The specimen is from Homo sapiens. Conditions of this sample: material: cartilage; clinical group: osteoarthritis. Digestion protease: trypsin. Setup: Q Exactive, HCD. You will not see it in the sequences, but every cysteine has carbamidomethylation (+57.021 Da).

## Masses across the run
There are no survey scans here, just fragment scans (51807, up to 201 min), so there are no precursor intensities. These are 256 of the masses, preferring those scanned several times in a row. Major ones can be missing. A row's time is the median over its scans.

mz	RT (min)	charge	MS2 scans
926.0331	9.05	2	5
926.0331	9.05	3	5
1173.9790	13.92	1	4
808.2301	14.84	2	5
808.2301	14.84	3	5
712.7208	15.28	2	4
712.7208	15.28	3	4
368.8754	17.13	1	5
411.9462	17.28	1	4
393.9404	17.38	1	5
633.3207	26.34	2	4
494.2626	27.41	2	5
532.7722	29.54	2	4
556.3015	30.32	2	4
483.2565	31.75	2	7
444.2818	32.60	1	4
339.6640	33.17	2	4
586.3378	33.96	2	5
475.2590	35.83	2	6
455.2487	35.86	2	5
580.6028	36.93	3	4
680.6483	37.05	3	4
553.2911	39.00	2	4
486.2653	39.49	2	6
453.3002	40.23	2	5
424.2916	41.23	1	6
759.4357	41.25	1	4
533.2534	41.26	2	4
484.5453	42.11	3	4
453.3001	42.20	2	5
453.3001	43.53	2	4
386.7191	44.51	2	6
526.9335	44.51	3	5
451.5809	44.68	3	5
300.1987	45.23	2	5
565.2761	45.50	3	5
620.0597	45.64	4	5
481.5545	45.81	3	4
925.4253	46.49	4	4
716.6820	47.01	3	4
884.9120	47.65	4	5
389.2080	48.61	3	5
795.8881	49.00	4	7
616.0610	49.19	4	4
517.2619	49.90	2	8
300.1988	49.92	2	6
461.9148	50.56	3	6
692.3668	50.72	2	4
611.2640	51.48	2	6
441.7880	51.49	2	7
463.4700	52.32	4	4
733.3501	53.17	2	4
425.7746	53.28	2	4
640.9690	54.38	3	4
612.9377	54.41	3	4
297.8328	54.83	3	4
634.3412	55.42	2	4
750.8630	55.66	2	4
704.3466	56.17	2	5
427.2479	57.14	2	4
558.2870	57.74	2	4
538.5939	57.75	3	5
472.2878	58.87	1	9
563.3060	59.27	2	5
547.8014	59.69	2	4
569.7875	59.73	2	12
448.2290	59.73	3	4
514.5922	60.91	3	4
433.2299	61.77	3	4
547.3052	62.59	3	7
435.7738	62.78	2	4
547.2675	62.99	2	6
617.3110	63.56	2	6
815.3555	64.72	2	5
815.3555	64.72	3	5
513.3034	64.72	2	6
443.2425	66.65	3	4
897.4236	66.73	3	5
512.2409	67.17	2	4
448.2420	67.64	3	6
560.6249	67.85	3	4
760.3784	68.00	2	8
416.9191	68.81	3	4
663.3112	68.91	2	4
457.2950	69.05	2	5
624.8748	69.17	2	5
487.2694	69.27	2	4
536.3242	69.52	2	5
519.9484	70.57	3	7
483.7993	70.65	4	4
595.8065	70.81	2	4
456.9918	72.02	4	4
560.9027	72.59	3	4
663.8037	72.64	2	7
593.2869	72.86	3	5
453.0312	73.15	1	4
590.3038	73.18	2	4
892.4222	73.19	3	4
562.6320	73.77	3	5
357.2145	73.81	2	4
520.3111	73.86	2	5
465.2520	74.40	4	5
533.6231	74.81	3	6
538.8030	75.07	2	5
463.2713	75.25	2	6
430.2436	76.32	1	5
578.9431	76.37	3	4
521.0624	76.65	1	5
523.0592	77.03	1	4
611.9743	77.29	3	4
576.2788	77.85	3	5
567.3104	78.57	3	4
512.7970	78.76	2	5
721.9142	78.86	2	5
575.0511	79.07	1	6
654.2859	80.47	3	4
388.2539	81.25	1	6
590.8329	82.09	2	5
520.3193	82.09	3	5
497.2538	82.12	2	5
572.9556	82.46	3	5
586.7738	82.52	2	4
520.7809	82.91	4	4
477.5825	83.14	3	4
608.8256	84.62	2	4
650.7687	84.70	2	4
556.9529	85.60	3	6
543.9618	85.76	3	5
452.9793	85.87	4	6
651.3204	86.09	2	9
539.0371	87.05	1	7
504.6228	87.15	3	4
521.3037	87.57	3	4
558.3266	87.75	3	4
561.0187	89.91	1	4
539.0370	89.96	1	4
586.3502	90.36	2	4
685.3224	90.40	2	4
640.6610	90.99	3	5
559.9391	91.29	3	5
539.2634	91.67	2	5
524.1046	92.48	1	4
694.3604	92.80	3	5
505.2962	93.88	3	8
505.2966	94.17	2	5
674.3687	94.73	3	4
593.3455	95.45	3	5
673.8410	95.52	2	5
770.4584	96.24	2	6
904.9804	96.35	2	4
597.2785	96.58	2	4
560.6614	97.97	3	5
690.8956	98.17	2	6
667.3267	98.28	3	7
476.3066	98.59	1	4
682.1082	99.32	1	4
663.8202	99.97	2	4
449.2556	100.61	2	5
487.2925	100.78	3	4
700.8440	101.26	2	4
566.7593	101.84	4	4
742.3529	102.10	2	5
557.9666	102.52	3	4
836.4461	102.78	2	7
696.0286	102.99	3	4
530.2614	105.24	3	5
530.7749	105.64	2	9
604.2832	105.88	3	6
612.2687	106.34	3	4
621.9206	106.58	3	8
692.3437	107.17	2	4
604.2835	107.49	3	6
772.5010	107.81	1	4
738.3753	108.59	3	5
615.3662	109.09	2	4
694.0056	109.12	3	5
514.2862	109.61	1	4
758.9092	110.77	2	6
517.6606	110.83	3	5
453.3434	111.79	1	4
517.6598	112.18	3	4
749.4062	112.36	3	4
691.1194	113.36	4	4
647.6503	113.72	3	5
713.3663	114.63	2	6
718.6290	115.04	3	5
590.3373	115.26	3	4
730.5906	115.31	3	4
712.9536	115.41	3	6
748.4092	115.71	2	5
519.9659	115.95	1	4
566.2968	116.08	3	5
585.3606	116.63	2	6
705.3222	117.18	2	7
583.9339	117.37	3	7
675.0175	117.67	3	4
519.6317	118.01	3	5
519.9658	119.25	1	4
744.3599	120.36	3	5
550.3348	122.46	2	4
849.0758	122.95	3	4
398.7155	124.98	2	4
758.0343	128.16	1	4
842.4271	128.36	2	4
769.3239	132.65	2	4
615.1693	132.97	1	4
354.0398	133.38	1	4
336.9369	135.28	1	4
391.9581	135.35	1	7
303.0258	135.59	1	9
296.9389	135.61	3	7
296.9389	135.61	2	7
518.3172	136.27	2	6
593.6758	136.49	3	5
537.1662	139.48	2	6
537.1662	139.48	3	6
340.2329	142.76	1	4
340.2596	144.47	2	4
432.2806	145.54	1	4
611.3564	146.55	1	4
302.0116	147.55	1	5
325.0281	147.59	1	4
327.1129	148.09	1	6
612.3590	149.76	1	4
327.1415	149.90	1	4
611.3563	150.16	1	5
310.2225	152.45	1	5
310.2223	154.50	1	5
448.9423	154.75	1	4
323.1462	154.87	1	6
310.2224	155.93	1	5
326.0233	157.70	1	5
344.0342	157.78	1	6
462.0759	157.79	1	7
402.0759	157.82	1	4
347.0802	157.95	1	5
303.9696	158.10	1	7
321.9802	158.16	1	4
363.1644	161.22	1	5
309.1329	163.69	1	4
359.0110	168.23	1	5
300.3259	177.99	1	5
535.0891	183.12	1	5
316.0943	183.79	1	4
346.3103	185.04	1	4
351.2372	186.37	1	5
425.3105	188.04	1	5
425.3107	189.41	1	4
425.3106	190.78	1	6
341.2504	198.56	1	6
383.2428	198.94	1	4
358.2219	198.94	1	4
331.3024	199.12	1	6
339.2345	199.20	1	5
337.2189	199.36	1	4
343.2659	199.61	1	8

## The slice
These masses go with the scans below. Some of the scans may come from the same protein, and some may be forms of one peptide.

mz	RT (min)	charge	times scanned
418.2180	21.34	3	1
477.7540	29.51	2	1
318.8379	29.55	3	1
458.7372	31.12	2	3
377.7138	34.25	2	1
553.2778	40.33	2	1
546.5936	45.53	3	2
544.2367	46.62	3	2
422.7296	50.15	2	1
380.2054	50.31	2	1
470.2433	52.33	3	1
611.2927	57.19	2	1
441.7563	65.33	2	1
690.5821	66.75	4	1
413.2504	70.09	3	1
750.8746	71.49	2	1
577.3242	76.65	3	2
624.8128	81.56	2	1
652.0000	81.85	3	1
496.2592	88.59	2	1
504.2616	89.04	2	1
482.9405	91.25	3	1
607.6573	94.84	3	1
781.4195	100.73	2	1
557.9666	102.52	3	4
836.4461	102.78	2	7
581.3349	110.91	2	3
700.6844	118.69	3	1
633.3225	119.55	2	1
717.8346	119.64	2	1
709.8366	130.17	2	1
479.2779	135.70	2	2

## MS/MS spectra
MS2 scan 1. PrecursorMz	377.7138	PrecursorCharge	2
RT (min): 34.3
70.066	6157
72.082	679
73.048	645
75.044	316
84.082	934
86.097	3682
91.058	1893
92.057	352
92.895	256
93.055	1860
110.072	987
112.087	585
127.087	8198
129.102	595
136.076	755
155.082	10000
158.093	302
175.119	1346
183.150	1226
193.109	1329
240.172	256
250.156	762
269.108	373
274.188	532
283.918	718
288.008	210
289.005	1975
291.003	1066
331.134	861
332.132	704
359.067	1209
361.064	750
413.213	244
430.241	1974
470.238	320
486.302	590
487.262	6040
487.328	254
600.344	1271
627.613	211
Fragment ions: 175.12 [y1] | 430.24 [y4] | 487.26 [y5] | 600.34 [y6] | 155.08 [b2] | 158.09 [y1-NH3] | 413.21 [y4-NH3] | 470.24 [y5-NH3] | 250.16 [b3-H2O] | 127.09 [a2] | 240.17 [a3] | 70.07 [imm P] | 86.10 [imm L/I] | 112.09 [imm R-NH3]
Assignment: GPIGPTGR
Match probability: 0.98
Runners-up: nothing close
From: Collagen alpha-2(XI) chain (COL11A2, P13942)

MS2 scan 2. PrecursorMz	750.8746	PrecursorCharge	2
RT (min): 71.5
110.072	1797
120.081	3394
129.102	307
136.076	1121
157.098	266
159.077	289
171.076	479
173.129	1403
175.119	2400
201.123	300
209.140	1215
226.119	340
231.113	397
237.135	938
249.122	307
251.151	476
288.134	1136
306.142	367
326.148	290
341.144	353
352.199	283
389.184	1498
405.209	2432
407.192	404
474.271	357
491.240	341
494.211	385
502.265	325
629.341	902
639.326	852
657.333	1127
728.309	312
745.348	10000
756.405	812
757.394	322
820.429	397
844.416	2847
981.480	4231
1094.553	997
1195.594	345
Fragment ions: 175.12 [y1] | 405.21 [y3] | 745.35 [y6] | 844.42 [y7] | 981.48 [y8] | 491.24 [y8²⁺] | 1094.55 [y9] | 1195.59 [y10] | 159.08 [b2] | 306.14 [b3] | 407.19 [b4] | 657.33 [b6] | 756.41 [b7] | 728.31 [y6-NH3] | 288.13 [b3-H2O] | 389.18 [b4-H2O] | 502.27 [b5-H2O] | 639.33 [b6-H2O] | 629.34 [a6] | 209.14 [HV-CO internal] | 226.12 [PQ internal] | 231.11 [TF-H2O internal] | 237.14 [HV internal] | 249.12 [TF internal] | 251.15 [LH internal] | 341.14 [PQD internal] | 352.20 [TLH internal] | 110.07 [imm H] | 120.08 [imm F]
Assignment: GTFTLHVPQDTER
Match probability: 0.99
Runners-up: nothing close
From: Cartilage intermediate layer protein 1 (CILP, O75339)

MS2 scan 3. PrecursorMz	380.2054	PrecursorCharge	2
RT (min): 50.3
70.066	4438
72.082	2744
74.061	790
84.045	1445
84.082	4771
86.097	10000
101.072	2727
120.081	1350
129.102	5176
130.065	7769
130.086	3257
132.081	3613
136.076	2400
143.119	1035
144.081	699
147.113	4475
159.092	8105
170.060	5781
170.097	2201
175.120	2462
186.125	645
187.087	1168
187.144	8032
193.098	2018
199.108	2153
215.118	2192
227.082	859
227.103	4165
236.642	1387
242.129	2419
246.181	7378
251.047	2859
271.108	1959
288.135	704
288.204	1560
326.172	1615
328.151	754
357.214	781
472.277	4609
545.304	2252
Fragment ions: nothing assigned
Assignment: no reliable match

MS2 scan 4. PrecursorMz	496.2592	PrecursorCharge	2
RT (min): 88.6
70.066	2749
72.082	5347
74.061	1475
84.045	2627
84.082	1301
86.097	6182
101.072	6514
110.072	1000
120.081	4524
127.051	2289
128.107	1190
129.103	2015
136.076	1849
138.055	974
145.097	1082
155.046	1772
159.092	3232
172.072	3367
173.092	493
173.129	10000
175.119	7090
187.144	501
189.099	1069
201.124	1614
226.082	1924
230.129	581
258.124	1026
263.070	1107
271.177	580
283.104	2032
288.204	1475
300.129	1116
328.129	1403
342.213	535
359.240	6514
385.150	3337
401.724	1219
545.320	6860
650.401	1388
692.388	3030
Fragment ions: 175.12 [y1] | 288.20 [y2] | 359.24 [y3] | 545.32 [y4] | 692.39 [y5] | 172.07 [b2] | 300.13 [b3] | 271.18 [y2-NH3] | 342.21 [y3-NH3] | 155.05 [b2-NH3] | 283.10 [b3-NH3] | 230.13 [WA-CO internal] | 258.12 [WA internal] | 84.05 [imm Q-NH3] | 86.10 [imm L/I] | 101.07 [imm Q] | 120.08 [imm F] | 159.09 [imm W]
Assignment: GNQFWAIR
Match probability: 0.99
Runners-up: nothing close
From: Stromelysin-1 (MMP3, P08254)

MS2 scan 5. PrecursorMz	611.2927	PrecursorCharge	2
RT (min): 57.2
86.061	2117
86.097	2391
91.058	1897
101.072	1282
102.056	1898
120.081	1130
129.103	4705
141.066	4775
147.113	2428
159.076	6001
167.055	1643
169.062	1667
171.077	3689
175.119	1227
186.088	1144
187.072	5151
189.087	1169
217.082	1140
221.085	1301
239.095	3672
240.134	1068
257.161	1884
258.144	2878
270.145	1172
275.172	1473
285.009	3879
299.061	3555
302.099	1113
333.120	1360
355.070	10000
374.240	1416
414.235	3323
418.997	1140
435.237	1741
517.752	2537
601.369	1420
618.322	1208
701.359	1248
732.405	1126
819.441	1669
Fragment ions: 147.11 [y1] | 275.17 [y2] | 374.24 [y3] | 601.37 [y5] | 732.41 [y6] | 819.44 [y7] | 187.07 [b2] | 302.10 [b3] | 129.10 [y1-H2O] | 257.16 [y2-H2O] | 258.14 [y2-NH3] | 169.06 [b2-H2O] | 159.08 [a2] | 86.10 [imm L/I] | 101.07 [imm Q] | 102.06 [imm E]
Assignment: GEDTSMNLVQK
Match probability: 0.99
Runners-up: nothing close
From: Stromelysin-1 (MMP3, P08254)

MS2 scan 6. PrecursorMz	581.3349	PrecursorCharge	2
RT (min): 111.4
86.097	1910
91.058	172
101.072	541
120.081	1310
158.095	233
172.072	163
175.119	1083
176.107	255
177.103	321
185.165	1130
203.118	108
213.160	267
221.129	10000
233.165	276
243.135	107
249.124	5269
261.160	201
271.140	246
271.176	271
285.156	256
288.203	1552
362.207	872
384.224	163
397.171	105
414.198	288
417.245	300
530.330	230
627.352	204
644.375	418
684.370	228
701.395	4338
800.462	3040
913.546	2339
Fragment ions: 175.12 [y1] | 288.20 [y2] | 417.25 [y3] | 530.33 [y4] | 644.38 [y5] | 701.40 [y6] | 800.46 [y7] | 913.55 [y8] | 249.12 [b2] | 362.21 [b3] | 158.10 [y1-NH3] | 271.18 [y2-NH3] | 627.35 [y5-NH3] | 684.37 [y6-NH3] | 221.13 [a2] | 172.07 [GN internal] | 185.17 [LV-CO internal] | 213.16 [LV internal] | 233.17 [FL-CO internal] | 243.14 [LE internal] | 261.16 [FL internal] | 271.14 [VGN internal] | 285.16 [GNL internal] | 384.22 [LVGN internal] | 414.20 [GNLE internal] | 86.10 [imm L/I] | 120.08 [imm F]
Assignment: TFLVGNLEIR
Match probability: 0.99
Runners-up: nothing close
From: Cartilage intermediate layer protein 1 (CILP, O75339)

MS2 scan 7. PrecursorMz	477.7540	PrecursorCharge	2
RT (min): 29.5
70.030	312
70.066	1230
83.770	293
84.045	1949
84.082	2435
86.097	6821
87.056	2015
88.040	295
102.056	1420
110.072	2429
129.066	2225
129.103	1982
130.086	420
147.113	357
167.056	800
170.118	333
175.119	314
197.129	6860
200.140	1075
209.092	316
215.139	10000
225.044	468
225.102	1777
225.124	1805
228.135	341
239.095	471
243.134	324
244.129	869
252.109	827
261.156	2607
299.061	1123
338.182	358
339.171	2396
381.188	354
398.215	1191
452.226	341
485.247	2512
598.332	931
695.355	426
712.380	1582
Fragment ions: 147.11 [y1] | 261.16 [y2] | 398.22 [y3] | 485.25 [y4] | 598.33 [y5] | 712.38 [y6] | 243.13 [b2] | 129.10 [y1-H2O] | 130.09 [y1-NH3] | 244.13 [y2-NH3] | 381.19 [y3-NH3] | 695.36 [y6-NH3] | 225.12 [b2-H2O] | 339.17 [b3-H2O] | 102.06 [a1] | 215.14 [a2] | 200.14 [IN-CO internal] | 228.14 [IN internal] | 252.11 [HN internal] | 338.18 [LSH internal] | 452.23 [NLSH internal] | 84.05 [imm E-H2O] | 84.08 [imm K-NH3] | 86.10 [imm L/I] | 87.06 [imm N] | 110.07 [imm H]
Assignment: EINLSHNK
Match probability: 0.99
Runners-up: nothing close
From: Osteomodulin (OMD, Q99983)

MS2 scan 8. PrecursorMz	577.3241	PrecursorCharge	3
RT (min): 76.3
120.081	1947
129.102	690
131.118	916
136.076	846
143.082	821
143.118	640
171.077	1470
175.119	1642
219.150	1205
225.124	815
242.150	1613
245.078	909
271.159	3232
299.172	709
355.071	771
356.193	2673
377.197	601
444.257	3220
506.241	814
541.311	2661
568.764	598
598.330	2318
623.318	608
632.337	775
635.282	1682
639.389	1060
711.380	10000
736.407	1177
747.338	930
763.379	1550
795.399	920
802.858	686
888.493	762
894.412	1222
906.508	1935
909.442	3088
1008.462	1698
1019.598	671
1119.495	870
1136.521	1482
Fragment ions: 175.12 [y1] | 444.26 [y4] | 541.31 [y5] | 271.16 [y5²⁺] | 598.33 [y6] | 711.38 [y7] | 356.19 [y7²⁺] | 639.39 [b7] | 906.51 [b10] | 1019.60 [b11] | 888.49 [b10-H2O] | 143.12 [a2] | 143.08 [GP(+15.99)-CO internal] | 171.08 [GP(+15.99) internal] | 242.15 [P(+15.99)K internal] | 299.17 [GP(+15.99)K internal]
Assignment: GLLGP(+15.99)KGPP(+15.99)GIP(+15.99)GPP(+15.99)GVR
Match probability: 0.35
Runners-up: something else (confidence 0.65)
From: Collagen alpha-2(XI) chain (COL11A2, P13942), if the peptide is right

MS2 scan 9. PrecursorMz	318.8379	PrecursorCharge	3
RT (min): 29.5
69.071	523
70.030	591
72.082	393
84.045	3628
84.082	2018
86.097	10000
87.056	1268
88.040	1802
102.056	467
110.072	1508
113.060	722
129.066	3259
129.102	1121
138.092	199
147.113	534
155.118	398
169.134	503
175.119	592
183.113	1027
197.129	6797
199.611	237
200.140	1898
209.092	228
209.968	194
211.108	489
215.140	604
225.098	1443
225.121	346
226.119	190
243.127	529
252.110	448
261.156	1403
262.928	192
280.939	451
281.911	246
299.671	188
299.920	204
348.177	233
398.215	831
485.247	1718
The same neutral mass as scan 7, at another charge and at about the same time. Recurring here: that scan's y1, y2, y3 and y4.
Fragment ions: 147.11 [y1] | 261.16 [y2] | 398.22 [y3] | 199.61 [y3²⁺] | 485.25 [y4] | 243.13 [y4²⁺] | 299.67 [y5²⁺] | 129.10 [y1-H2O] | 348.18 [y6-NH3²⁺] | 225.12 [b2-H2O] | 102.06 [a1] | 215.14 [a2] | 84.05 [imm E-H2O] | 84.08 [imm K-NH3] | 86.10 [imm L/I] | 87.06 [imm N] | 110.07 [imm H]
Assignment: EINLSHNK
Match probability: 0.98
Runners-up: nothing close
From: Osteomodulin (OMD, Q99983)

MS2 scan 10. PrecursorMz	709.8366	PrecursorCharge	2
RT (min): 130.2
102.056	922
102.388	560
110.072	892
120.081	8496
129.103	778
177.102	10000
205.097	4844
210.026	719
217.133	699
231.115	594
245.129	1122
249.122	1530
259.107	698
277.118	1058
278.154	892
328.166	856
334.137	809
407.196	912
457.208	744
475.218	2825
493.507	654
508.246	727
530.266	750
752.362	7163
Fragment ions: 278.15 [y2] | 407.20 [y3] | 508.25 [y4] | 752.36 [y6] | 205.10 [b2] | 334.14 [b3] | 129.10 [y1-H2O] | 177.10 [a2] | 217.13 [PF-CO internal] | 231.12 [FT-H2O internal] | 245.13 [PF internal] | 249.12 [FT internal] | 259.11 [FE-H2O internal] | 277.12 [FE internal] | 475.22 [PFTE internal] | 102.06 [imm E] | 120.08 [imm F]
Assignment: GFEFSVPFTEMK
Match probability: 0.99
Runners-up: nothing close
From: Tenascin-X (TNXB, P22105)

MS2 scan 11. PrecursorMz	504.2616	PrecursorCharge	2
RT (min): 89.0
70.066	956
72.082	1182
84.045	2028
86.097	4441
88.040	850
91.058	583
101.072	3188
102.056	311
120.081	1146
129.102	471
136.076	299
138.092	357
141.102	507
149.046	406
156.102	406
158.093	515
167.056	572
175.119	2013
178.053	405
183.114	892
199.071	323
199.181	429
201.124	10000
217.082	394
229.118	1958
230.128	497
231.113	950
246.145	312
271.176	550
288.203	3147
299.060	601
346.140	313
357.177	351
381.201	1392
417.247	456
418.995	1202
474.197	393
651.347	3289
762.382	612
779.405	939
Fragment ions: 175.12 [y1] | 288.20 [y2] | 417.25 [y3] | 651.35 [y5] | 779.41 [y6] | 229.12 [b2] | 357.18 [b3] | 158.09 [y1-NH3] | 271.18 [y2-NH3] | 762.38 [y6-NH3] | 381.20 [y6-H2O²⁺] | 88.04 [a1] | 201.12 [a2] | 199.07 [SE-H2O internal] | 217.08 [SE internal] | 84.05 [imm E-H2O] | 86.10 [imm L/I] | 101.07 [imm Q] | 102.06 [imm E] | 120.08 [imm F]
Assignment: DLQFSEIR
Match probability: 0.99
Runners-up: nothing close
From: Tenascin-X (TNXB, P22105) (or a close relative)

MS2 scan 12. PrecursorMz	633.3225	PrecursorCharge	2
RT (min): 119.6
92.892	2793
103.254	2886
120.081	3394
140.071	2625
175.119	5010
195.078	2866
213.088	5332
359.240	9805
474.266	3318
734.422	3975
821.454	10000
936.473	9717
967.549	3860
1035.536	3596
Fragment ions: 175.12 [y1] | 359.24 [y3] | 474.27 [y4] | 734.42 [y6] | 821.45 [y7] | 936.47 [y8] | 1035.54 [y9] | 213.09 [b2-H2O] | 120.08 [imm F]
Assignment: ETVDSFLDLAR
Match probability: 0.99
Runners-up: nothing close
From: Neutral amino acid transporter A (SLC1A4, P43007)

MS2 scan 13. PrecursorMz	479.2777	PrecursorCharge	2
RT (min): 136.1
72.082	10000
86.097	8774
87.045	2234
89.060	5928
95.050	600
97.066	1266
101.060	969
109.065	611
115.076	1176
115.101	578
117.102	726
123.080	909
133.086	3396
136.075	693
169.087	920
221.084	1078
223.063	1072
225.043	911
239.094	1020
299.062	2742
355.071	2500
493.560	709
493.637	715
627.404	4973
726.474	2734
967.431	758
Fragment ions: 627.40 [y5] | 86.10 [imm L/I]
Assignment: TQTLPNRK
Match probability: 0.60
Runners-up: something else (confidence 0.40)
From: Rho GTPase-activating protein 25 (ARHGAP25, P42331), if the peptide is right

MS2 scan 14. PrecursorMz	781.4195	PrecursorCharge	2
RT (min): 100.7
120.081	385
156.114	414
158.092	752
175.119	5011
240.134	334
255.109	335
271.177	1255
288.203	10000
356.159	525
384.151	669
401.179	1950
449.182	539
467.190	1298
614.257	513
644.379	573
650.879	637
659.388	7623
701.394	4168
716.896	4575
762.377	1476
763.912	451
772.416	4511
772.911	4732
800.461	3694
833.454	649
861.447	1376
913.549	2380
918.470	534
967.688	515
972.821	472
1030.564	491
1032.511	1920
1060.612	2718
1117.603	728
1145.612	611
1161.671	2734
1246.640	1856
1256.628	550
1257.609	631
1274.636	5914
Against scan 6, this peptide measures about 400.17 Da heavier. Shared peaks include that scan's y1, y2, y5, y6, y7 and y8. Moved by the same mass: scan 6's b3 to 762.38 (b6 here).
Fragment ions: 175.12 [y1] | 288.20 [y2] | 644.38 [y5] | 701.39 [y6] | 800.46 [y7] | 913.55 [y8] | 1060.61 [y9] | 1161.67 [y10] | 659.39 [y11²⁺] | 716.90 [y12²⁺] | 401.18 [b3] | 762.38 [b6] | 861.45 [b7] | 918.47 [b8] | 1032.51 [b9] | 1145.61 [b10] | 1274.64 [b11] | 158.09 [y1-NH3] | 271.18 [y2-NH3] | 650.88 [y11-NH3²⁺] | 384.15 [b3-NH3] | 1256.63 [b11-H2O] | 1257.61 [b11-NH3] | 833.45 [a7] | 1117.60 [a10] | 1246.64 [a11] | 772.42 [precursor-H2O²⁺] | 772.91 [precursor-NH3²⁺] | 120.08 [imm F]
Assignment: EDRTFLVGNLEIR
Match probability: 0.99
Runners-up: nothing close
From: Cartilage intermediate layer protein 1 (CILP, O75339)

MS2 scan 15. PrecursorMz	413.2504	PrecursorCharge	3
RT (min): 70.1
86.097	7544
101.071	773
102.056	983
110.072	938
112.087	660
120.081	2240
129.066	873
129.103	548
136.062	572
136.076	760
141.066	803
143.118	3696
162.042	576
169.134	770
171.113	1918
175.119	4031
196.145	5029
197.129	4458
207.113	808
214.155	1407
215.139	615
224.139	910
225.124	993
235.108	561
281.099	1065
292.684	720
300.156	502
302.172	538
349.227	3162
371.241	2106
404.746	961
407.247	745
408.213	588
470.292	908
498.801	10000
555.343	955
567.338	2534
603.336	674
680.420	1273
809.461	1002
Fragment ions: 175.12 [y1] | 371.24 [y3] | 292.68 [y5²⁺] | 349.23 [y6²⁺] | 470.29 [y8²⁺] | 498.80 [y9²⁺] | 555.34 [y10²⁺] | 567.34 [y5-NH3] | 680.42 [y6-NH3] | 809.46 [y7-NH3] | 404.75 [y7-H2O²⁺] | 224.14 [b2-H2O] | 225.12 [b2-NH3] | 101.07 [a1] | 214.16 [a2] | 407.25 [precursor-H2O³⁺] | 143.12 [LG-CO internal] | 169.13 [PV-CO internal] | 171.11 [LG internal] | 197.13 [PV internal] | 300.16 [GLE internal] | 86.10 [imm L/I] | 102.06 [imm E] | 112.09 [imm R-NH3]
Assignment: QLGLELGRPVR
Match probability: 0.99
Runners-up: nothing close
From: Collagen alpha-2(XI) chain (COL11A2, P13942)

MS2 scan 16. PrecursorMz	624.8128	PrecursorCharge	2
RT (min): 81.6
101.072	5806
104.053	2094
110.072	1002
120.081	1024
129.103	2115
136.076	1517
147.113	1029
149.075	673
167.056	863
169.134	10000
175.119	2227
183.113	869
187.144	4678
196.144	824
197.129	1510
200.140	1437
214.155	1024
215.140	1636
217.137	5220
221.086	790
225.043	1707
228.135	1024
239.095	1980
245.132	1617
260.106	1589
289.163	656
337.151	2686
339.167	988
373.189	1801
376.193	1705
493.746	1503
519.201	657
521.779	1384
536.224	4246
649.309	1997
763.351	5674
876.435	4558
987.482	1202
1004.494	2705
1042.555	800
Fragment ions: 175.12 [y1] | 289.16 [y2] | 376.19 [y3] | 536.22 [y4] | 649.31 [y5] | 763.35 [y6] | 876.44 [y7] | 1004.49 [y8] | 245.13 [b2] | 373.19 [b3] | 519.20 [y4-NH3] | 493.75 [y8-H2O²⁺] | 217.14 [a2] | 200.14 [LN-CO internal] | 228.14 [LN internal] | 260.11 [MQ internal] | 101.07 [imm Q] | 104.05 [imm M]
Assignment: LMQLNLCSNR
Match probability: 0.99
Runners-up: nothing close
From: Osteomodulin (OMD, Q99983)

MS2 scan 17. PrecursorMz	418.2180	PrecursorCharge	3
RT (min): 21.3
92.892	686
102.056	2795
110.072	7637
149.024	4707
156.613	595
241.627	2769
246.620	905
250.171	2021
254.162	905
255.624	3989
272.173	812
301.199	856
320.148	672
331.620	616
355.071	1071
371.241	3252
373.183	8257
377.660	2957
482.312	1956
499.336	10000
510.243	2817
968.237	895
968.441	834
Fragment ions: 499.34 [y4] | 250.17 [y4²⁺] | 373.18 [b3] | 510.24 [b4] | 255.62 [b4²⁺] | 320.15 [b5²⁺] | 377.66 [b6²⁺] | 482.31 [y4-NH3] | 246.62 [b4-H2O²⁺] | 254.16 [PR internal] | 102.06 [imm E] | 110.07 [imm H]
Assignment: RTDHEDPRVK
Match probability: 0.90
Runners-up: nothing close
From: Cartilage intermediate layer protein 1 (CILP, O75339)

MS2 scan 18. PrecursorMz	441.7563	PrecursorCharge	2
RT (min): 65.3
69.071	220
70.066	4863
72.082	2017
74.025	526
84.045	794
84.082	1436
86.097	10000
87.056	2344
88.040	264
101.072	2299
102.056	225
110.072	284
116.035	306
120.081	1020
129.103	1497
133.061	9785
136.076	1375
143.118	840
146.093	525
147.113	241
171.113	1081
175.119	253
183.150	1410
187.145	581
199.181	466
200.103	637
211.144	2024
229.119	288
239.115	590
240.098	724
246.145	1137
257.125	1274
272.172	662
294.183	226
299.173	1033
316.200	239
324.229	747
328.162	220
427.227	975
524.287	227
Fragment ions: 133.06 [y1] | 246.15 [y2] | 171.11 [b2] | 299.17 [b3] | 427.23 [b4] | 524.29 [b5] | 116.04 [y1-NH3] | 229.12 [y2-NH3] | 143.12 [a2] | 183.15 [PL-CO internal] | 200.10 [AQ internal] | 211.14 [PL internal] | 257.13 [QQ internal] | 324.23 [PLI internal] | 328.16 [AQQ internal] | 70.07 [imm P] | 72.08 [imm V] | 84.05 [imm Q-NH3] | 86.10 [imm L/I] | 87.06 [imm N] | 101.07 [imm Q]
Assignment: VAQQPLIN
Match probability: 0.99
Runners-up: nothing close
From: Cartilage intermediate layer protein 1 (CILP, O75339)

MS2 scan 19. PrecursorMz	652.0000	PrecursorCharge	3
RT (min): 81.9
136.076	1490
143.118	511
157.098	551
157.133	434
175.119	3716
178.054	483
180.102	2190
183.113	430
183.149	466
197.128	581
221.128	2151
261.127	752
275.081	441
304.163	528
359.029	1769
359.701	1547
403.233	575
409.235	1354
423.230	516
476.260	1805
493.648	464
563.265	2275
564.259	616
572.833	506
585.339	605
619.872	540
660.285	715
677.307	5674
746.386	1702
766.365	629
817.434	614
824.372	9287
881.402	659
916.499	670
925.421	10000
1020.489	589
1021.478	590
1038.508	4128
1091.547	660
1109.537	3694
Fragment ions: 175.12 [y1] | 304.16 [y2] | 403.23 [y3] | 563.27 [y4] | 677.31 [y5] | 824.37 [y6] | 925.42 [y7] | 1038.51 [y8] | 1109.54 [y9] | 261.13 [b2] | 476.26 [b4] | 746.39 [b7] | 423.23 [b8²⁺] | 916.50 [b9] | 660.29 [y5-NH3] | 1020.49 [y8-H2O] | 1021.48 [y8-NH3] | 1091.55 [y9-H2O] | 197.13 [b2-CH4SO] | 157.10 [VG internal] | 275.08 [NC internal]
Assignment: IM(+15.99)KSNVGVALTFNCVER
Match probability: 0.99
Runners-up: nothing close
From: Cartilage intermediate layer protein 1 (CILP, O75339)

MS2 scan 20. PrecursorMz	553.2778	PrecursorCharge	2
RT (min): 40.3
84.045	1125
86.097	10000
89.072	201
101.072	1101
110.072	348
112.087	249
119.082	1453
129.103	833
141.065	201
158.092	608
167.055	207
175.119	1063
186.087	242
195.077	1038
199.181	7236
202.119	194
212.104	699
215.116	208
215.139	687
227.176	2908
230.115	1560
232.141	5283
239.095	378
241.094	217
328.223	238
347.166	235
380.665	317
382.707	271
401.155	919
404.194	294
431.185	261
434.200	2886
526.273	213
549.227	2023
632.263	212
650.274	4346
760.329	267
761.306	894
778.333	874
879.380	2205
Fragment ions: 175.12 [y1] | 232.14 [y2] | 347.17 [y3] | 434.20 [y4] | 549.23 [y5] | 650.27 [y6] | 778.33 [y7] | 879.38 [y8] | 227.18 [b2] | 328.22 [b3] | 158.09 [y1-NH3] | 215.12 [y2-NH3] | 632.26 [y6-H2O] | 760.33 [y7-H2O] | 761.31 [y7-NH3] | 380.67 [y7-H2O²⁺] | 431.19 [y8-H2O²⁺] | 199.18 [a2] | 202.12 [TQ-CO internal] | 212.10 [TQ-H2O internal] | 215.14 [LT internal] | 230.12 [TQ internal] | 84.05 [imm Q-NH3] | 86.10 [imm L/I] | 101.07 [imm Q] | 112.09 [imm R-NH3]
Assignment: LLTQTDSDGR
Match probability: 0.99
Runners-up: nothing close
From: Cartilage intermediate layer protein 1 (CILP, O75339)

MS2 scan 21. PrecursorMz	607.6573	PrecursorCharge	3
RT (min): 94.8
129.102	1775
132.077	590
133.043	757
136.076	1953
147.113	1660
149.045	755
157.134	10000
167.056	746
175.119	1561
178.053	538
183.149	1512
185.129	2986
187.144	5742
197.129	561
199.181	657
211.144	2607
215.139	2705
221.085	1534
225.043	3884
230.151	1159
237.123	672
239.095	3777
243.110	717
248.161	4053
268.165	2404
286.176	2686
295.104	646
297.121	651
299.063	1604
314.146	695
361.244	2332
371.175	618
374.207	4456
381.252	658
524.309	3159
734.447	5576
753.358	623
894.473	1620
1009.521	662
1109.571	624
Fragment ions: 147.11 [y1] | 248.16 [y2] | 361.24 [y3] | 524.31 [y4] | 734.45 [y6] | 894.47 [y7] | 1109.57 [y9] | 185.13 [b2] | 286.18 [b3] | 129.10 [y1-H2O] | 230.15 [y2-H2O] | 268.17 [b3-H2O] | 381.25 [b4-H2O] | 157.13 [a2] | 183.15 [PL-CO internal] | 187.14 [IT-CO internal] | 197.13 [IT-H2O internal] | 211.14 [PL internal] | 215.14 [IT internal] | 243.11 [NQ internal] | 314.15 [ANQ internal] | 371.18 [CPL internal] | 374.21 [PLY internal] | 133.04 [imm C(cam)] | 136.08 [imm Y]
Assignment: AITIANQTNCPLYITK
Match probability: 0.99
Runners-up: nothing close
From: Dihydropyrimidinase-related protein 2 (DPYSL2, Q16555)

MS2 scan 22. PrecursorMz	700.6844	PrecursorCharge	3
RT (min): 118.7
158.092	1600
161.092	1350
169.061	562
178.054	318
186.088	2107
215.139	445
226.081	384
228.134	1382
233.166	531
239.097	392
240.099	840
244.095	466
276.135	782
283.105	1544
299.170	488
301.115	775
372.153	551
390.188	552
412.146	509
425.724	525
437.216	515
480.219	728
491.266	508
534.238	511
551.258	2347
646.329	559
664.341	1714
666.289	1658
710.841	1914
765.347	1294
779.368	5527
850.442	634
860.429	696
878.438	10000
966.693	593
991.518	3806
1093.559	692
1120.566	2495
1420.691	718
Fragment ions: 664.34 [y6] | 850.44 [y8] | 425.72 [y8²⁺] | 276.14 [b2] | 390.19 [b3] | 779.37 [b6] | 878.44 [b7] | 991.52 [b8] | 158.09 [y1-NH3] | 646.33 [y6-H2O] | 860.43 [b7-H2O] | 244.10 [GGE internal]
Assignment: M(+15.99)KNKTCVLVCVSVFGGER
Match probability: 0.90
Runners-up: nothing close
From: Isoform 3 of Cytochrome P450 26B1 (CYP26B1, Q9NR63-3)

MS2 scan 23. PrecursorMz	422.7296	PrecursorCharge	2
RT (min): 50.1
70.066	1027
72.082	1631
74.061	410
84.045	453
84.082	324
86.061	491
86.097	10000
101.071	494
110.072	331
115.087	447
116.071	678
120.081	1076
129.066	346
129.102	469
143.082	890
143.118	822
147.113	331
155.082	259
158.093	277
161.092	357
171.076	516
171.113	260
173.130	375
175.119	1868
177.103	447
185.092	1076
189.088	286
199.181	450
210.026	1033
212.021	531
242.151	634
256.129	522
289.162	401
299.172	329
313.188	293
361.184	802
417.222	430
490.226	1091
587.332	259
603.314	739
Fragment ions: 175.12 [y1] | 361.18 [y3] | 490.23 [y4] | 603.31 [y5] | 242.15 [b2] | 158.09 [y1-NH3] | 101.07 [a1] | 84.05 [imm E-H2O] | 86.10 [imm L/I]
Assignment: QLLEEGR
Match probability: 0.90
Runners-up: nothing close
From: Epididymis-specific alpha-mannosidase (MAN2B2, Q9Y2E5)

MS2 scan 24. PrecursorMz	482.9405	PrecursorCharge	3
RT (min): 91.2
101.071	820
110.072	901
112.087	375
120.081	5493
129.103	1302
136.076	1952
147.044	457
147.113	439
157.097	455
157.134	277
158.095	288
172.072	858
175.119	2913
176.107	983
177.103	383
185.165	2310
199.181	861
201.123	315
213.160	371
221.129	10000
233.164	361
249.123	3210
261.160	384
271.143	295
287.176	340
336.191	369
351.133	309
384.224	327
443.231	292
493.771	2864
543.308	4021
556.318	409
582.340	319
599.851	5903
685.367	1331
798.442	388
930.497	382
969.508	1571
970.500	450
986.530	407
Against scan 6, the neutral mass is about 285.14 Da heavier. The peaks in common include that scan's b2 and y1. Shifted by that mass: scan 6's y6 to 986.53 (y8 here).
Fragment ions: 175.12 [y1] | 287.18 [y4²⁺] | 986.53 [y8] | 493.77 [y8²⁺] | 543.31 [y9²⁺] | 599.85 [y10²⁺] | 249.12 [b2] | 158.10 [y1-NH3] | 443.23 [y3-NH3] | 556.32 [y4-NH3] | 685.37 [y5-NH3] | 798.44 [y6-NH3] | 969.51 [y8-NH3] | 221.13 [a2] | 129.10 [VG-CO internal] | 157.10 [VG internal] | 172.07 [GN internal] | 185.17 [LV-CO internal] | 213.16 [LV internal] | 233.16 [FL-CO internal] | 261.16 [FL internal] | 384.22 [LVGN internal] | 112.09 [imm R-NH3] | 120.08 [imm F]
Assignment: TFLVGNLEIRER
Match probability: 0.90
Runners-up: nothing close
From: Cartilage intermediate layer protein 1 (CILP, O75339)

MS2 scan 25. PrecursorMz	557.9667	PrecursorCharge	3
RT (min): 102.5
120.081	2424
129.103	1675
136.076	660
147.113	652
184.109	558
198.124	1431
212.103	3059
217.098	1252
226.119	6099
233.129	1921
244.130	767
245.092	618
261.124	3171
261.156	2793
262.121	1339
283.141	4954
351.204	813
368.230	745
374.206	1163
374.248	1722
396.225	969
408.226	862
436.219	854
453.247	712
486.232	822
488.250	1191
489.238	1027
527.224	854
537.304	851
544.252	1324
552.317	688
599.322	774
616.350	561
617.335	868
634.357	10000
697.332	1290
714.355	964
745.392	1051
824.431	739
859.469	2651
Fragment ions: 147.11 [y1] | 261.16 [y2] | 537.30 [y4] | 634.36 [y5] | 859.47 [y7] | 262.12 [b2] | 544.25 [b5] | 714.36 [b7] | 129.10 [y1-H2O] | 244.13 [y2-NH3] | 617.34 [y5-NH3] | 745.39 [y6-NH3] | 245.09 [b2-NH3] | 527.22 [b5-NH3] | 697.33 [b7-NH3] | 184.11 [NP-CO internal] | 198.12 [PQ-CO internal] | 212.10 [NP internal] | 226.12 [PQ internal] | 233.13 [PY-CO internal] | 261.12 [PY internal] | 283.14 [PNA internal] | 374.21 [PYL internal] | 396.23 [PNAI internal] | 453.25 [PNAIG internal] | 486.23 [PQPY internal] | 488.25 [PYLN internal] | 552.32 [PNAIGV internal] | 599.32 [PQPYL internal] | 120.08 [imm F] | 136.08 [imm Y]
Assignment: FNPNAIGVPQPYLNK
Match probability: 0.99
Runners-up: nothing close
From: Cartilage intermediate layer protein 1 (CILP, O75339)

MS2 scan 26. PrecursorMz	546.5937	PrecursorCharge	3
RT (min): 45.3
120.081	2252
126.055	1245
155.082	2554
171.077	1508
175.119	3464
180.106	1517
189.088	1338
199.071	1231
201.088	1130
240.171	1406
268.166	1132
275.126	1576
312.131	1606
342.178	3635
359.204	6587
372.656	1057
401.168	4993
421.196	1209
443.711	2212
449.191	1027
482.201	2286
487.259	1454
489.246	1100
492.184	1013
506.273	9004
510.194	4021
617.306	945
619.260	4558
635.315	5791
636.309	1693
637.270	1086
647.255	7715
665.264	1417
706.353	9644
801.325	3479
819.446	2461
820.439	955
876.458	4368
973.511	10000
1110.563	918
Fragment ions: 175.12 [y1] | 359.20 [y3] | 180.11 [y3²⁺] | 506.27 [y4] | 635.32 [y5] | 706.35 [y6] | 876.46 [y8] | 973.51 [y9] | 487.26 [y9²⁺] | 1110.56 [y10] | 665.26 [b6] | 342.18 [y3-NH3] | 489.25 [y4-NH3] | 617.31 [y5-H2O] | 199.07 [b2-H2O] | 510.19 [b5-H2O] | 647.26 [b6-H2O] | 372.66 [b7-H2O²⁺] | 801.33 [b8-H2O] | 401.17 [b8-H2O²⁺] | 189.09 [a2] | 637.27 [a6] | 155.08 [PG internal] | 201.09 [AE internal] | 268.17 [PGI internal] | 275.13 [HH internal] | 312.13 [SSH internal] | 449.19 [SSHH internal] | 120.08 [imm F]
Assignment: ESSSHHPGIAEFPSR
Match probability: 0.99
Runners-up: nothing close
From: Fibrinogen alpha chain (FGA, P02671)

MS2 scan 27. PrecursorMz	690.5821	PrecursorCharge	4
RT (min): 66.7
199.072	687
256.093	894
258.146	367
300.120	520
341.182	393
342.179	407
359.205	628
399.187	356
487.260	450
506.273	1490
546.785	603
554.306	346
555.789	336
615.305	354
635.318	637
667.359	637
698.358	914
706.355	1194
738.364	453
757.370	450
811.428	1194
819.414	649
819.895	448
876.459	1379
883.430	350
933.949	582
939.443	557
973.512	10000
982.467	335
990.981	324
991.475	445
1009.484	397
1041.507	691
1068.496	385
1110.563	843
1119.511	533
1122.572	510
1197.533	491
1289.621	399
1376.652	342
Relative to scan 26, this peptide measures about 1121.54 Da heavier. Shared peaks include scan 26's y3, y4, y5, y6, y8, y9, y9²⁺ and y10.
Fragment ions: 359.21 [y3] | 506.27 [y4] | 635.32 [y5] | 706.36 [y6] | 876.46 [y8] | 973.51 [y9] | 487.26 [y9²⁺] | 1110.56 [y10] | 555.79 [y10²⁺] | 883.43 [y16²⁺] | 933.95 [y17²⁺] | 990.98 [y18²⁺] | 1041.51 [y19²⁺] | 342.18 [y3-NH3] | 546.79 [y10-H2O²⁺] | 982.47 [y18-NH3²⁺] | 256.09 [b3-H2O] | 258.15 [KE internal] | 991.48 [y18²⁺ 13C]
Assignment: GSESGIFTNTKESSSHHPGIAEFPSR
Match probability: 0.90
Runners-up: nothing close
From: Fibrinogen alpha chain (FGA, P02671)

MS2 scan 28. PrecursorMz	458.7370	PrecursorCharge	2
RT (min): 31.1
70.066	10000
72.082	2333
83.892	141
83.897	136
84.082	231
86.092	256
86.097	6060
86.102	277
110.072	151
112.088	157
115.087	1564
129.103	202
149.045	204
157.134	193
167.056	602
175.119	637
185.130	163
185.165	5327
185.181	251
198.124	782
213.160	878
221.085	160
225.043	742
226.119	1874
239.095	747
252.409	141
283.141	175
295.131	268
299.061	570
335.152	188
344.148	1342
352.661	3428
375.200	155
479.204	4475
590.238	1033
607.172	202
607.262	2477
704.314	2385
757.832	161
Fragment ions: 175.12 [y1] | 335.15 [y2] | 479.20 [y4] | 607.26 [y5] | 704.31 [y6] | 352.66 [y6²⁺] | 213.16 [b2] | 590.24 [y5-NH3] | 295.13 [y5-H2O²⁺] | 344.15 [y6-NH3²⁺] | 185.17 [a2] | 198.12 [PQ-CO internal] | 226.12 [PQ internal] | 283.14 [PQG internal] | 70.07 [imm P] | 72.08 [imm V] | 86.10 [imm L/I] | 112.09 [imm R-NH3]
Assignment: VIPQGSCR
Match probability: 0.99
Runners-up: nothing close
From: Cartilage intermediate layer protein 1 (CILP, O75339)

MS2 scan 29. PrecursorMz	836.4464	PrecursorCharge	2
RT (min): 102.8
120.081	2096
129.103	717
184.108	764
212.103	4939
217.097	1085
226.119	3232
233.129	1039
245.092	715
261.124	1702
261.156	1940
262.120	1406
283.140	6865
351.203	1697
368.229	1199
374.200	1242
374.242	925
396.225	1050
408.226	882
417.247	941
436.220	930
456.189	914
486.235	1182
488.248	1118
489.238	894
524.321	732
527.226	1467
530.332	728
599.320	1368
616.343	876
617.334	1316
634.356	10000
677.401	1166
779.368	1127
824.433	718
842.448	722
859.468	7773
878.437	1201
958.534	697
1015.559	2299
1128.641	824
Same neutral mass as scan 25, in a different charge state and at about the same time. Recurring here: scan 25's b2, y2, y5 and y7.
Fragment ions: 261.16 [y2] | 374.24 [y3] | 634.36 [y5] | 859.47 [y7] | 958.53 [y8] | 1015.56 [y9] | 1128.64 [y10] | 262.12 [b2] | 129.10 [y1-H2O] | 617.33 [y5-NH3] | 842.45 [y7-NH3] | 245.09 [b2-NH3] | 456.19 [b4-NH3] | 527.23 [b5-NH3] | 184.11 [NP-CO internal] | 212.10 [NP internal] | 226.12 [PQ internal] | 233.13 [PY-CO internal] | 261.12 [PY internal] | 283.14 [PNA internal] | 396.23 [PNAI internal] | 486.24 [PQPY internal] | 488.25 [PYLN internal] | 599.32 [PQPYL internal] | 120.08 [imm F]
Assignment: FNPNAIGVPQPYLNK
Match probability: 0.99
Runners-up: nothing close
From: Cartilage intermediate layer protein 1 (CILP, O75339)

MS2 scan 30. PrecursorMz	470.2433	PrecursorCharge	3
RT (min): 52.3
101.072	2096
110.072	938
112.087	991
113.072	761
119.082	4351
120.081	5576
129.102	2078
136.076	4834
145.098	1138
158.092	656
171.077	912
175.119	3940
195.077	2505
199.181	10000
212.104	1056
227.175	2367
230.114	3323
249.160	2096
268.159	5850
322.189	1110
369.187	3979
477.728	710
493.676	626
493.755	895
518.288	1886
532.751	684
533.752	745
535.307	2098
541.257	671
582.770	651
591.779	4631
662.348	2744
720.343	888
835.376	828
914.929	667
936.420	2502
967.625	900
Compared with scan 20, the neutral mass is about 303.17 Da heavier. The peaks in common include that scan's b2 and y1. Shifted by that mass: that scan's y2 to 535.31 (y4 here).
Fragment ions: 175.12 [y1] | 322.19 [y2] | 535.31 [y4] | 268.16 [y4²⁺] | 369.19 [y6²⁺] | 541.26 [y9²⁺] | 591.78 [y10²⁺] | 227.18 [b2] | 158.09 [y1-NH3] | 518.29 [y4-NH3] | 720.34 [y6-NH3] | 835.38 [y7-NH3] | 936.42 [y8-NH3] | 532.75 [y9-NH3²⁺] | 582.77 [y10-H2O²⁺] | 199.18 [a2] | 212.10 [TQ-H2O internal] | 230.11 [TQ internal] | 101.07 [imm Q] | 112.09 [imm R-NH3] | 120.08 [imm F]
Assignment: LLTQTDSDGRFR
Match probability: 0.99
Runners-up: nothing close
From: Cartilage intermediate layer protein 1 (CILP, O75339)

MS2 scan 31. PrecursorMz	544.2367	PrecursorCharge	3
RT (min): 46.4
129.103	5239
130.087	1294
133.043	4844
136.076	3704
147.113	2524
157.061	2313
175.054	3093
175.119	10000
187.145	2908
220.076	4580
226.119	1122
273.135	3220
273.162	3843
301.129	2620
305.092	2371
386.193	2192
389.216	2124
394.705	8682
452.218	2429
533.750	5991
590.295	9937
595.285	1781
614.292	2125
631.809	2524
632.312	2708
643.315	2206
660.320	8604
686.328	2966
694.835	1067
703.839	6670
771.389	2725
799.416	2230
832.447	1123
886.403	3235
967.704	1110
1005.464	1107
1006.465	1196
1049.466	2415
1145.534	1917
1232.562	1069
Fragment ions: 175.12 [y1] | 389.22 [y3] | 273.16 [y4²⁺] | 394.71 [y6²⁺] | 452.22 [y7²⁺] | 533.75 [y8²⁺] | 590.30 [y9²⁺] | 305.09 [b3] | 643.32 [y5-NH3] | 386.19 [y6-NH3²⁺] | 886.40 [y7-NH3] | 1049.47 [y8-NH3] | 133.04 [a1] | 220.08 [a2] | 136.08 [imm Y]
Assignment: CSGM(+15.99)LYDQDRVDR
Match probability: 0.99
Runners-up: nothing close
From: Cartilage intermediate layer protein 1 (CILP, O75339)

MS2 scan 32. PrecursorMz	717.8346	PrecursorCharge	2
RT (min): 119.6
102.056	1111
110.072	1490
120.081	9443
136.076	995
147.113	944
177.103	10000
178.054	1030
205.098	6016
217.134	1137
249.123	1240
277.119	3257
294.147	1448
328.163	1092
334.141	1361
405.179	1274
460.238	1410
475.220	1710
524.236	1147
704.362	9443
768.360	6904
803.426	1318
Compared with scan 10, this peptide measures about 16.00 Da heavier. Recurring here: scan 10's b2 and b3. Moved by the same mass: scan 10's y2 to 294.15, y4 to 524.24, y6 to 768.36.
Fragment ions: 147.11 [y1] | 294.15 [y2] | 524.24 [y4] | 768.36 [y6] | 205.10 [b2] | 334.14 [b3] | 277.12 [y2-NH3] | 405.18 [y3-H2O] | 460.24 [y4-CH4SO] | 704.36 [y6-CH4SO] | 803.43 [y7-CH4SO] | 177.10 [a2] | 249.12 [FT internal] | 475.22 [PFTE internal] | 102.06 [imm E] | 120.08 [imm F]
Assignment: GFEFSVPFTEM(+15.99)K
Match probability: 0.99
Runners-up: nothing close
From: Tenascin-X (TNXB, P22105)

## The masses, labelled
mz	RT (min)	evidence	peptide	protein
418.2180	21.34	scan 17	RTDHEDPRVK	CILP
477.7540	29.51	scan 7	EINLSHNK	OMD
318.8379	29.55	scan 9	EINLSHNK	OMD
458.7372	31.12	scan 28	VIPQGSCR	CILP
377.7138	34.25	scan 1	GPIGPTGR	COL11A2
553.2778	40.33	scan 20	LLTQTDSDGR	CILP
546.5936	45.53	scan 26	ESSSHHPGIAEFPSR	FGA
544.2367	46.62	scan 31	CSGM(+15.99)LYDQDRVDR	CILP
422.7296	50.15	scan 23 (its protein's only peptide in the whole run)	QLLEEGR	MAN2B2 (rests on one peptide)
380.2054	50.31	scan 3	unlabelled	-
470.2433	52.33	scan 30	LLTQTDSDGRFR	CILP
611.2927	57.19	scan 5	GEDTSMNLVQK	MMP3
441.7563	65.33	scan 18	VAQQPLIN	CILP
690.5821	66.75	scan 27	GSESGIFTNTKESSSHHPGIAEFPSR	FGA
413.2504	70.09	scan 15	QLGLELGRPVR	COL11A2
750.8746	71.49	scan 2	GTFTLHVPQDTER	CILP
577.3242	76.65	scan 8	GLLGP(+15.99)KGPP(+15.99)GIP(+15.99)GPP(+15.99)GVR (only a guess)	COL11A2, if the peptide is right
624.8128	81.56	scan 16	LMQLNLCSNR	OMD
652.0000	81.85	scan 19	IM(+15.99)KSNVGVALTFNCVER	CILP
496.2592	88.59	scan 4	GNQFWAIR	MMP3
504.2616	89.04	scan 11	DLQFSEIR	TNXB (or a close relative)
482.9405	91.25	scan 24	TFLVGNLEIRER	CILP
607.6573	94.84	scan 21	AITIANQTNCPLYITK	DPYSL2
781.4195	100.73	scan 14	EDRTFLVGNLEIR	CILP
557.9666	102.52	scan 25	FNPNAIGVPQPYLNK	CILP
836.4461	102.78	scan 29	FNPNAIGVPQPYLNK	CILP
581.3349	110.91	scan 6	TFLVGNLEIR	CILP
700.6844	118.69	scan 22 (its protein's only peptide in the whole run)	M(+15.99)KNKTCVLVCVSVFGGER	CYP26B1 (rests on one peptide)
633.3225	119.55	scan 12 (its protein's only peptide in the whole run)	ETVDSFLDLAR	SLC1A4 (rests on one peptide)
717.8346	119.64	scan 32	GFEFSVPFTEM(+15.99)K	TNXB
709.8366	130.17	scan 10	GFEFSVPFTEMK	TNXB
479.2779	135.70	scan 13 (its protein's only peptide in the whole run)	TQTLPNRK (uncertain)	ARHGAP25, if the peptide is right (rests on one peptide)

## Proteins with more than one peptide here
- Scans 1 and 15: 2 peptides of Collagen alpha-2(XI) chain (COL11A2, P13942). These scans cover residues 111-121 and 1054-1061 of its 1736 residues. Scan 8 may belong here too.
- Scans 2, 6, 14, 17, 18, 19, 20, 24, 25, 28, 29, 30 and 31: 12 peptides of Cartilage intermediate layer protein 1 (CILP, O75339). These scans cover residues 252-263, 524-536, 725-739, 842-856, 861-870, 1010-1022, 1027-1034, 1106-1122 and 1177-1184 of its 1184 residues.
- Scans 4 and 5: 2 peptides of Stromelysin-1 (MMP3, P08254). These scans cover residues 26-36 and 357-364 of its 477 residues.
- Scans 7, 9 and 16: 2 peptides of Osteomodulin (OMD, Q99983). These scans cover residues 119-126 and 214-223 of its 421 residues.
- Scans 10, 11 and 32: 2 peptides of Tenascin-X (TNXB, P22105). These scans cover residues 3761-3768 and 4220-4231 of its 4244 residues. 1 of the peptides could also come from a close relative.
- Scans 26 and 27: 2 peptides of Fibrinogen alpha chain (FGA, P02671). These scans cover residues 548-573 of its 866 residues.